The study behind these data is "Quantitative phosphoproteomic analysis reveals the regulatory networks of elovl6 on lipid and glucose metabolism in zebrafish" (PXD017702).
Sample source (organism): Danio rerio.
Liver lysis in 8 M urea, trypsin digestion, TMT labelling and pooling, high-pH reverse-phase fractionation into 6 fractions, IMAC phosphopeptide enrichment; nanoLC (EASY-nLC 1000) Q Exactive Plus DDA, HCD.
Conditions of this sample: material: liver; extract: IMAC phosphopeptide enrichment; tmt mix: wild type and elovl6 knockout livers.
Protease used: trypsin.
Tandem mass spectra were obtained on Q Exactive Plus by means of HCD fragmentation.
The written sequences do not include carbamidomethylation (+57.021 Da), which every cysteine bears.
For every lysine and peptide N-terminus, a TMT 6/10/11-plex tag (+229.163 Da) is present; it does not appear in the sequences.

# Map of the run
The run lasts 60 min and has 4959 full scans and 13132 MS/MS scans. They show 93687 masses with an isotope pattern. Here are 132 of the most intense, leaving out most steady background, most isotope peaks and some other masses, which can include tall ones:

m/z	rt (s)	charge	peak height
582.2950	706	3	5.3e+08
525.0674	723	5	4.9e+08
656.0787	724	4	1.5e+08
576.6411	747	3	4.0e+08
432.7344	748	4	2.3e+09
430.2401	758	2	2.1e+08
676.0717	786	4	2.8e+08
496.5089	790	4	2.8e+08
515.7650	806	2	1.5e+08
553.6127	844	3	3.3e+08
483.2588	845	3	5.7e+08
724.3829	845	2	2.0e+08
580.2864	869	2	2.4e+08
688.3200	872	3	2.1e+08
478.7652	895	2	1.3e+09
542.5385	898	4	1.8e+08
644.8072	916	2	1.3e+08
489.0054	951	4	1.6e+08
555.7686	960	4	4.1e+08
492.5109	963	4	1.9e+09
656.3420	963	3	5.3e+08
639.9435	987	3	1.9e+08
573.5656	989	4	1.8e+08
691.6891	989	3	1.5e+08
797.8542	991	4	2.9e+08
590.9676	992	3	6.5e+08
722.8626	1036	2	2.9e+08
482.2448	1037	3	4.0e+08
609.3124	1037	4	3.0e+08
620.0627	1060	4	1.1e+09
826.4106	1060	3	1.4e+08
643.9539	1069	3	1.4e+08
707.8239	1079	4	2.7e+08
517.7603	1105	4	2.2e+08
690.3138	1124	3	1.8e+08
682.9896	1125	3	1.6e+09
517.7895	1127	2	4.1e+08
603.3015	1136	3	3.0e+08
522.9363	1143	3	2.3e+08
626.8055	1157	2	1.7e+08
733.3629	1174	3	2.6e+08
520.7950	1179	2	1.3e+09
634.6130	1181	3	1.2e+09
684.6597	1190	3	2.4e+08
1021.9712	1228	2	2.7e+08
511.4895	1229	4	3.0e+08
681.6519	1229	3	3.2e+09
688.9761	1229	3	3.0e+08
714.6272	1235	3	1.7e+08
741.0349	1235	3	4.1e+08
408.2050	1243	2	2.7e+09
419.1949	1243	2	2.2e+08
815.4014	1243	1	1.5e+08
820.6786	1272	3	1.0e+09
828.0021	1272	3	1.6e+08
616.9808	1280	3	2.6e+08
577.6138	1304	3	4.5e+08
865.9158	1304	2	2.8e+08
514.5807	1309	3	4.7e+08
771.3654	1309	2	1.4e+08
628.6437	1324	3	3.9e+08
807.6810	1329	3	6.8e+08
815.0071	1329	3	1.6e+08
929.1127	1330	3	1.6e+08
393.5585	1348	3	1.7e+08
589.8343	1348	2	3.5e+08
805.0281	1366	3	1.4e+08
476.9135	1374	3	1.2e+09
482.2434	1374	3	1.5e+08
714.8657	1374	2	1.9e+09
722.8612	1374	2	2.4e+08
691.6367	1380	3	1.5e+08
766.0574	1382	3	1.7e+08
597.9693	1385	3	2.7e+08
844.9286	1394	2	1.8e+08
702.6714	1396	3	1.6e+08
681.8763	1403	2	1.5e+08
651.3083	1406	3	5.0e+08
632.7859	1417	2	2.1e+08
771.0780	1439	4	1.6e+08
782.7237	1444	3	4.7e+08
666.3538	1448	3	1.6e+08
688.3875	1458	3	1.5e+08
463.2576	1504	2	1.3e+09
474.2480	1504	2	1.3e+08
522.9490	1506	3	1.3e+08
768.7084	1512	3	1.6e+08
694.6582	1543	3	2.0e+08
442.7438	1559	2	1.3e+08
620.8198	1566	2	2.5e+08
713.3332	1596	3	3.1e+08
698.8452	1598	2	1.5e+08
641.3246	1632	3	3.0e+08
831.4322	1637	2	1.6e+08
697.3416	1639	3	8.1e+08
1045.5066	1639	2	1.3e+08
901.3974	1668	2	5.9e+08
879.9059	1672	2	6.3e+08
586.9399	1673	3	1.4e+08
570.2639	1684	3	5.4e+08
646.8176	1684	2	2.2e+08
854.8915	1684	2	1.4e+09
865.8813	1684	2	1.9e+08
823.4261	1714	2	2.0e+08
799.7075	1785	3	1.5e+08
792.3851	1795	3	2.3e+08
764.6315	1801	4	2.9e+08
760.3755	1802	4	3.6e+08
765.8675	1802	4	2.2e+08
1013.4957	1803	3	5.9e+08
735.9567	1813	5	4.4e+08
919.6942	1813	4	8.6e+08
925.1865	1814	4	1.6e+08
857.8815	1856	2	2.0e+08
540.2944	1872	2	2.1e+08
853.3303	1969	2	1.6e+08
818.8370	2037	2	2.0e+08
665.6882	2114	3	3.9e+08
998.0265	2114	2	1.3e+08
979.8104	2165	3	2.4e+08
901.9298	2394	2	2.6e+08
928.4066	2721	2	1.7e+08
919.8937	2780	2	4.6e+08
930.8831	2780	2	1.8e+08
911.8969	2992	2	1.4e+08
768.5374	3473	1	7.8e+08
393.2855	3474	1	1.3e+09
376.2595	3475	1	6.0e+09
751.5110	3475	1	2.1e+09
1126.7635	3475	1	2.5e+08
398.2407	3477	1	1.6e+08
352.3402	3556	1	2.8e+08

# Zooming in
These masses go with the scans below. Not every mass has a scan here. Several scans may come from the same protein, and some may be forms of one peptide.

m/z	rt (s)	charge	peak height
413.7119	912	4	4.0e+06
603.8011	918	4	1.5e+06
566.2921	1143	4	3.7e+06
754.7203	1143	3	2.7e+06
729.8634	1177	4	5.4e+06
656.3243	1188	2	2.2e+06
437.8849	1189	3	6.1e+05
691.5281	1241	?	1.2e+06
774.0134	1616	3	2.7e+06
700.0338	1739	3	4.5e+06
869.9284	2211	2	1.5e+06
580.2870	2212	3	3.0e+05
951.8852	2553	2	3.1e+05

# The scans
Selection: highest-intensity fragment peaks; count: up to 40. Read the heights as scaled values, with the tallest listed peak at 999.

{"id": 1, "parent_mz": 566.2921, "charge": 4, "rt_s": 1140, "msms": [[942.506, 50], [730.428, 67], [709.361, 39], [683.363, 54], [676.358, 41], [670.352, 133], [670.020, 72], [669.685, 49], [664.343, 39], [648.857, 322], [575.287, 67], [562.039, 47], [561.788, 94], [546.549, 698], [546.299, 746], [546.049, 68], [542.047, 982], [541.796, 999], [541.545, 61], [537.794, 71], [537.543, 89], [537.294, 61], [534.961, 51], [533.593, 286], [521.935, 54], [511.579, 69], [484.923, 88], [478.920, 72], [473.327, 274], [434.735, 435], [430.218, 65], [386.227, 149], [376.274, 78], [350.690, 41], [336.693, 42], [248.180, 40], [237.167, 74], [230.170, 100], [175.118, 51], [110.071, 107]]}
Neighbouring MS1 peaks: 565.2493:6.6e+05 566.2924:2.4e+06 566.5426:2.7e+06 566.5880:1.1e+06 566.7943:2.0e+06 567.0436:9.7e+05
Candidate sequences:
#1 RPGCVS(+79.97)PTRPDEQPK 99%
Protein: Cyclic GMP-AMP synthase (cgasa, F1QCP4)
Matched peaks:
y1: 376.274
y2: 473.327
y2++: 237.167
y4: 730.428
y6: 942.506
y9++: 648.857
b4++: 350.690
b11+++: 511.579
b6-H3PO4++: 434.735
prec-H3PO4++++: 541.796
prec-H2O++++: 561.788
prec-NH3++++: 562.039
whole tag: 230.170
prec-H3PO4++++ isotope: 542.047

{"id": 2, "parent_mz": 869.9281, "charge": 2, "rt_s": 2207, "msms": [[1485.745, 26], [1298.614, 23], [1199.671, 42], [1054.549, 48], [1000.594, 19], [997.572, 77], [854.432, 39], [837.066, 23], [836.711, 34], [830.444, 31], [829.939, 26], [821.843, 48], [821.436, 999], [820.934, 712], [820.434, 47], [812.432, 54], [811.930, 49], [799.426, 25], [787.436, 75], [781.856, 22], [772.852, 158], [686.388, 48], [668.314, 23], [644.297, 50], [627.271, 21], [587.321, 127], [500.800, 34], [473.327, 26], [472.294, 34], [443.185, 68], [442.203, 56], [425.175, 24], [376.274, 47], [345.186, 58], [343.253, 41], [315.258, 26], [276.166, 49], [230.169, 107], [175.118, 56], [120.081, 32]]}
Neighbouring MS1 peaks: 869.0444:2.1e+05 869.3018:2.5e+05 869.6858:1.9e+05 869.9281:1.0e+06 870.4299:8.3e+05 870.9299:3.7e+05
Candidate sequences:
#1 IEDVTPIPSDS(+79.97)TR 90%
#2 IEDVTPIPS(+79.97)DSTR 10%
The fragments leave the site open.
Protein: Small ribosomal subunit protein uS11 (rps14, Q6PBW3)
Matched peaks for the leading candidate:
y1: 175.118
y2: 276.166
b1: 343.253
b2: 472.294
b3: 587.321
b4: 686.388
b5: 787.436
b7: 997.572
y3-H3PO4: 345.186
y6-H3PO4: 644.297
y8-H3PO4: 854.432
y10-H3PO4: 1054.549
y12-H3PO4: 1298.614
a1: 315.258
prec-H3PO4++: 820.934
whole tag: 230.169
prec-H3PO4++ isotope: 821.436

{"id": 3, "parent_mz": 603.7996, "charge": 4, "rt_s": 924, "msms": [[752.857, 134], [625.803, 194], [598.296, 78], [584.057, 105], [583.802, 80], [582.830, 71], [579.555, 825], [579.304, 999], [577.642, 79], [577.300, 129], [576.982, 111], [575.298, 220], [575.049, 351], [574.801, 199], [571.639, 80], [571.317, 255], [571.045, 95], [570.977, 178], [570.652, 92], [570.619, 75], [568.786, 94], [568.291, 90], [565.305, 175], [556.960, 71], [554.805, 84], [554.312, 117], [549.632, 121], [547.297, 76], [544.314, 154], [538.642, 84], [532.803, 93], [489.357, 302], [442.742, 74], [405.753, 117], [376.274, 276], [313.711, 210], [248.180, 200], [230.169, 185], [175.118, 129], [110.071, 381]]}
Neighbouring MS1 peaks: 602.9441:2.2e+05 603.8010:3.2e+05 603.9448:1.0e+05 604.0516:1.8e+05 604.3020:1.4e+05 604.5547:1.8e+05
Candidate sequences:
#1 ARPNSEHNN(+0.98)GQS(+79.97)PSHLK 70%
Protein: MAP/microtubule affinity-regulating kinase 3 (mark3b, A0A8M3AL25), if the peptide is right
Matched peaks:
y1: 376.274
y2: 489.357
y3++: 313.711
y5++: 405.753
b6++: 442.742
b8++: 568.291
b9++: 625.803
y8-H3PO4++: 532.803
b12-H3PO4++: 752.857
prec-H3PO4++++: 579.304
Imm-H: 110.071
whole tag: 230.169
prec-H3PO4++++ isotope: 579.555

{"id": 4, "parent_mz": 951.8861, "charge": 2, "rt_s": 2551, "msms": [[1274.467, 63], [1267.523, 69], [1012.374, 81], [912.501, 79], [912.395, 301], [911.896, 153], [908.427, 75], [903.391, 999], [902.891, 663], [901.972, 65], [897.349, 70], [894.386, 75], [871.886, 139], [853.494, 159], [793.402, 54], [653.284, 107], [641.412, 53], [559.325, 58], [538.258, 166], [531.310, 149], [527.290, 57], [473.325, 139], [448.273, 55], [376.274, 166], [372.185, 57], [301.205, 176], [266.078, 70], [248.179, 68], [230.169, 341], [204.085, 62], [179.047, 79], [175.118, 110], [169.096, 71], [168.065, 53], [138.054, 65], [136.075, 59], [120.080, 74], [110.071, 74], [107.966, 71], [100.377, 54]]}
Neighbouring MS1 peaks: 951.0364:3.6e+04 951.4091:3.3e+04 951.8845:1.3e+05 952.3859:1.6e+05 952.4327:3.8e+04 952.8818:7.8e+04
Candidate sequences:
#1 AFT(+79.97)FDDEDDEFSR 99%
Protein: Spermatogenesis-defective protein 39 homolog (vipas39, Q5TYV4)
Matched peaks:
y1: 175.118
y4: 538.258
y5: 653.284
y7: 897.349
y8: 1012.374
y10: 1274.467
b1: 301.205
b2: 448.273
b3-H3PO4: 531.310
b5-H3PO4: 793.402
b6-H3PO4: 908.427
b9-H3PO4: 1267.523
prec-H3PO4++: 902.891
Imm-F: 120.080
whole tag: 230.169
prec-H3PO4++ isotope: 903.391

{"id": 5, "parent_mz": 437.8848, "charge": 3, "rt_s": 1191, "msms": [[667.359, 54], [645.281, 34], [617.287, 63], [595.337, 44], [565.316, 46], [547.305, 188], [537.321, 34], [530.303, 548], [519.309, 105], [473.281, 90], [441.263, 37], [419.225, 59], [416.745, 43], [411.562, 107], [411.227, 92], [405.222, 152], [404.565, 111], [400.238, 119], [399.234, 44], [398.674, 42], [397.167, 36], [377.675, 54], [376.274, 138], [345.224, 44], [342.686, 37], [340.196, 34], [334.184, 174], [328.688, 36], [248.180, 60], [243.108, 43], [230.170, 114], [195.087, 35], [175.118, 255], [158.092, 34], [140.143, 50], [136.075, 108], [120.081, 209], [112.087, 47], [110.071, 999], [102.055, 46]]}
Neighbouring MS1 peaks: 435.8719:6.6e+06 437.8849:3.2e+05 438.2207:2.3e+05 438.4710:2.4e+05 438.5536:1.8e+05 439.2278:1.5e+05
Candidate sequences:
#1 S(+79.97)TFHGGQLR 90%
#2 ST(+79.97)FHGGQLR 5%
The fragments leave the site open.
Protein: MAP/microtubule affinity-regulating kinase 3 (mark3b, A0A8M3AL25)
Matched peaks for the leading candidate:
y1: 175.118
y4: 473.281
y5: 530.303
y6: 667.359
y6++: 334.184
b1: 397.167
b3: 645.281
y1-NH3: 158.092
y3-NH3: 399.234
b2-H3PO4: 400.238
b3-H3PO4: 547.305
b4-H3PO4++: 342.686
a3: 617.287
prec-H3PO4+++: 405.222
internal-HG: 195.087
internal-GGQ: 243.108
Imm-H: 110.071
Imm-R-NH3: 112.087
Imm-F: 120.081
whole tag: 230.170

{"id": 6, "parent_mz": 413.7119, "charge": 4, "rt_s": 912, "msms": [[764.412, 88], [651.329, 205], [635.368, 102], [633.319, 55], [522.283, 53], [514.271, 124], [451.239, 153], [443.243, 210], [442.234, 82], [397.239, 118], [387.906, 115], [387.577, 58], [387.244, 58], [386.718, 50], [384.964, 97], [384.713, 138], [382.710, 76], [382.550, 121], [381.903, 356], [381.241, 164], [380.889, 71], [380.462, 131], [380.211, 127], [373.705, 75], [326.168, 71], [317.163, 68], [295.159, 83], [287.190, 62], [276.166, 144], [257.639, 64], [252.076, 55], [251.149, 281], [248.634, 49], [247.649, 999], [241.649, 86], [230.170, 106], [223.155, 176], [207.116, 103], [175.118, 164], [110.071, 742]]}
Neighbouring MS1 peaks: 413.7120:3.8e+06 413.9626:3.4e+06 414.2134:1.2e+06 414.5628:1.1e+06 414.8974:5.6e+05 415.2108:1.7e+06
Candidate sequences:
#1 GSS(+79.97)PLHLHTHTR 80%
#2 GS(+79.97)SPLHLHTHTR 15%
The fragments leave the site open.
Protein: Rho GTPase-activating protein 6 isoform X1 (LOC101882360, A0AC58GHY2)
Matched peaks for the leading candidate:
y1: 175.118
y2: 276.166
y3++: 207.116
y4: 514.271
y4++: 257.639
y5: 651.329
y5++: 326.168
y6: 764.412
y6++: 382.710
y7++: 451.239
b1: 287.190
y4-H2O++: 248.634
y5-H2O: 633.319
y5-H2O++: 317.163
y6-H2O++: 373.705
y7-H2O++: 442.234
b3-H3PO4: 443.243
internal-LH-CO: 223.155
internal-LH: 251.149
Imm-H: 110.071
whole tag: 230.170

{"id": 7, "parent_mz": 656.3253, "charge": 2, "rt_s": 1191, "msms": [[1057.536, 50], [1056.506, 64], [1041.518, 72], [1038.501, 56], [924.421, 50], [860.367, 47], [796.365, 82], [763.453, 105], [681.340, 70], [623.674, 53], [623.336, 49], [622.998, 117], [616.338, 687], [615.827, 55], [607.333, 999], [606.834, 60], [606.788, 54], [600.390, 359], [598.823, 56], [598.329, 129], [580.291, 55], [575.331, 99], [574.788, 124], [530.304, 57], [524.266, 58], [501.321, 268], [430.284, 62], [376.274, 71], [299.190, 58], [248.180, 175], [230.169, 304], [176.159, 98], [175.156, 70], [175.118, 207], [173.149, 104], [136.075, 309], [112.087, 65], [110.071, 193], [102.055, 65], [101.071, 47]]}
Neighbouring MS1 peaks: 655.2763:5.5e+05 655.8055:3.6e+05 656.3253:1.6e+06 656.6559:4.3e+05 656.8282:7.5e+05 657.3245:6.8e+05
Candidate sequences:
#1 S(+79.97)TFHGGQLR 85%
#2 ST(+79.97)FHGGQLR 5%
The fragments leave the site open.
Protein: MAP/microtubule affinity-regulating kinase 3 (mark3b, A0A8M3AL25)
Matched peaks for the leading candidate:
y1: 175.118
y5: 530.304
prec-H3PO4++: 607.333
Imm-Q: 101.071
Imm-H: 110.071
Imm-R-NH3: 112.087
whole tag: 230.169

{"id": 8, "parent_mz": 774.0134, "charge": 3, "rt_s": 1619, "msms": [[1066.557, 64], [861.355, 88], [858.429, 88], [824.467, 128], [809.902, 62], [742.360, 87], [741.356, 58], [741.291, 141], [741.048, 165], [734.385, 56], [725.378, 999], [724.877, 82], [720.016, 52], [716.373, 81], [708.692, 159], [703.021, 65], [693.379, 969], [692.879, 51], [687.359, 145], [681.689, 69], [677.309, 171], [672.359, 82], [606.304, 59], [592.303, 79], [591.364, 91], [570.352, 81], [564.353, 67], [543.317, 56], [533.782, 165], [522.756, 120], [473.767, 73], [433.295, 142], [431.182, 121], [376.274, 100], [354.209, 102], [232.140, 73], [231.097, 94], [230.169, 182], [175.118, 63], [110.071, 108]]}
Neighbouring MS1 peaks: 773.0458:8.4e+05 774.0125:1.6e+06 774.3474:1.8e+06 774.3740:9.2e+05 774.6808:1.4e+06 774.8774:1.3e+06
Candidate sequences:
#1 M(+15.99)S(+79.97)TS(+79.97)QNSIPFDHHGK 25%
#2 M(+15.99)S(+79.97)TSQNS(+79.97)IPFDHHGK 20%
#3 M(+15.99)STS(+79.97)QNS(+79.97)IPFDHHGK 15%
#4 M(+15.99)S(+79.97)T(+79.97)SQNSIPFDHHGK 10%
The fragments leave the site open.
Protein: Casein kinase I isoform delta-B (csnk1db, Q6P3K7), if the peptide is right
Matched peaks for the leading candidate:
y1: 376.274
y2: 433.295
y3: 570.352
y4++: 354.209
y7: 1066.557
y7++: 533.782
prec-H3PO4+++: 741.356
Imm-H: 110.071
whole tag: 230.169

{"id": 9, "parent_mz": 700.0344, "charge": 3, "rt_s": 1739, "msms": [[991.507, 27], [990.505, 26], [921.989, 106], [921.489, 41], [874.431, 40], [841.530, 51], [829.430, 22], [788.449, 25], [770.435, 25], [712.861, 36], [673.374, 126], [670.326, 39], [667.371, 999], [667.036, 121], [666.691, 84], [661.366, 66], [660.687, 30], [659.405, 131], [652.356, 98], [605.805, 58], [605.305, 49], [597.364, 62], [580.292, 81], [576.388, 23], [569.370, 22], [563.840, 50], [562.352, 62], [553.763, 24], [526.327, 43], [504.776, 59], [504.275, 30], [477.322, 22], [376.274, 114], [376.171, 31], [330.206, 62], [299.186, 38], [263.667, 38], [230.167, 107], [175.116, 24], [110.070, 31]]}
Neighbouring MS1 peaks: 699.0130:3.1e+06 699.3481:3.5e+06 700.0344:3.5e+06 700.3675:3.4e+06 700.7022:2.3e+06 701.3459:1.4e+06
Candidate sequences:
#1 LEEGSEERPVS(+79.97)VTK 90%
Protein: Regulatory factor X-associated protein (rfxap, E9QDE2)
Matched peaks:
y1: 376.274
y2: 477.322
y3: 576.388
b6: 874.431
b8++: 580.292
y6-H3PO4: 841.530
y6-H2O: 921.489
y8-H3PO4++: 563.840
y13-H3PO4++: 829.430
b11-H3PO4++: 712.861
prec-H3PO4+++: 667.371
whole tag: 230.167

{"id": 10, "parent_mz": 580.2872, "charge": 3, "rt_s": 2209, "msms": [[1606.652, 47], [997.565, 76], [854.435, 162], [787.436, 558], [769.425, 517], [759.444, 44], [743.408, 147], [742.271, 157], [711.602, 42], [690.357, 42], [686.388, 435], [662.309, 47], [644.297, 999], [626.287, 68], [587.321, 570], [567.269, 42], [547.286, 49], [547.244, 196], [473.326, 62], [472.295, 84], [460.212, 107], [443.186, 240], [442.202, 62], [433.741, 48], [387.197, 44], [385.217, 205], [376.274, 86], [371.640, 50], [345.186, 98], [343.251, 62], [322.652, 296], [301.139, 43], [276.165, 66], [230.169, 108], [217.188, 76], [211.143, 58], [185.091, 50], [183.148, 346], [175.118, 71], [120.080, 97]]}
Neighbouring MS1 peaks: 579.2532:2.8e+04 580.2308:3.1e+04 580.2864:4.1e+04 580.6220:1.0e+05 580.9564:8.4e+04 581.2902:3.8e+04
Same neutral mass as scan 2, at another charge and at about the same time. Recurring here: scan 2's b1, b2, b3, b4, b5, b7, y1 and y2.
Candidate sequences:
#1 IEDVTPIPSDS(+79.97)TR 95%
Protein: Small ribosomal subunit protein uS11 (rps14, Q6PBW3)
Matched peaks:
y1: 175.118
y2: 276.165
y6: 742.271
y6++: 371.640
b1: 343.251
b2: 472.295
b3: 587.321
b4: 686.388
b5: 787.436
b7: 997.565
y3-H3PO4: 345.186
y4-H3PO4: 460.212
y5-H3PO4: 547.244
y6-H3PO4: 644.297
y6-H3PO4++: 322.652
y8-H3PO4: 854.435
b5-H2O: 769.425
a5: 759.444
internal-PI-CO: 183.148
internal-PS: 185.091
internal-PI: 211.143
whole tag: 230.169

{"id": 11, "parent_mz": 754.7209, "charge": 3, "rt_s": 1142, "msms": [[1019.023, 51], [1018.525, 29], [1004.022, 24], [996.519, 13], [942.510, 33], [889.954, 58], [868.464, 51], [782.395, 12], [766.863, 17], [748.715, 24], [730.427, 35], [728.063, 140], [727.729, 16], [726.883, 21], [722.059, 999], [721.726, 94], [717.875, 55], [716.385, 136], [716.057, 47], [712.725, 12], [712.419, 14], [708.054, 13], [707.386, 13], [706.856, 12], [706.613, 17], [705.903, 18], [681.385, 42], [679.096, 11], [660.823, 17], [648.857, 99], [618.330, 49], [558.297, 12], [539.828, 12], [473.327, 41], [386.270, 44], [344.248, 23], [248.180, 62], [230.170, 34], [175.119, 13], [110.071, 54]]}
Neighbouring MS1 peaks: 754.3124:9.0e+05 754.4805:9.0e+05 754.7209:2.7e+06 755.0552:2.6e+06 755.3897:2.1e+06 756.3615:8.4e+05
The same neutral mass as scan 1, in a different charge state and at about the same time. The peaks in common include scan 1's y2, y4, y6 and y9++.
Candidate sequences:
#1 RPGCVS(+79.97)PTRPDEQPK 90%
Protein: Cyclic GMP-AMP synthase (cgasa, F1QCP4)
Matched peaks:
y2: 473.327
y4: 730.427
y6: 942.510
y9++: 648.857
b1: 386.270
b9++: 660.823
b11++: 766.863
y4-H2O: 712.419
y14-H3PO4++: 889.954
b6-H3PO4: 868.464
b11-H3PO4++: 717.875
b12-H3PO4++: 782.395
prec-H3PO4+++: 722.059
prec-H2O+++: 748.715
whole tag: 230.170

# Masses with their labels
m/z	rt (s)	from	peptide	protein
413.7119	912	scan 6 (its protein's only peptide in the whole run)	GSS(+79.97)PLHLHTHTR (site uncertain)	Rho GTPase-activating protein 6 isoform X1 (A0AC58GHY2) (rests on one peptide)
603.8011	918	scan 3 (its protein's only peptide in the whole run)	ARPNSEHNN(+0.98)GQS(+79.97)PSHLK (uncertain)	mark3b, if the peptide is right (rests on one peptide)
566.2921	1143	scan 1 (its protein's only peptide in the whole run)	RPGCVS(+79.97)PTRPDEQPK	cgasa (rests on one peptide)
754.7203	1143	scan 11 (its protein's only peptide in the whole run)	RPGCVS(+79.97)PTRPDEQPK	cgasa (rests on one peptide)
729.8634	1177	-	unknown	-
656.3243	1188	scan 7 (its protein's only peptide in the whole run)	S(+79.97)TFHGGQLR (site uncertain)	mark3b (rests on one peptide)
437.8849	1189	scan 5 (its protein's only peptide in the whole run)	S(+79.97)TFHGGQLR (site uncertain)	mark3b (rests on one peptide)
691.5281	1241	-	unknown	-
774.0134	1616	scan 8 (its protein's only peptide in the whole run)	M(+15.99)S(+79.97)TS(+79.97)QNSIPFDHHGK (only a guess)	csnk1db, if the peptide is right (rests on one peptide)
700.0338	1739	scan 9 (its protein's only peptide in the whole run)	LEEGSEERPVS(+79.97)VTK	rfxap (rests on one peptide)
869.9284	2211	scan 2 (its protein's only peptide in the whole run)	IEDVTPIPSDS(+79.97)TR (site uncertain)	rps14 (rests on one peptide)
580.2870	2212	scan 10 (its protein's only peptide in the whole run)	IEDVTPIPSDS(+79.97)TR	rps14 (rests on one peptide)
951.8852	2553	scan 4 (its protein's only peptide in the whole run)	AFT(+79.97)FDDEDDEFSR	vipas39 (rests on one peptide)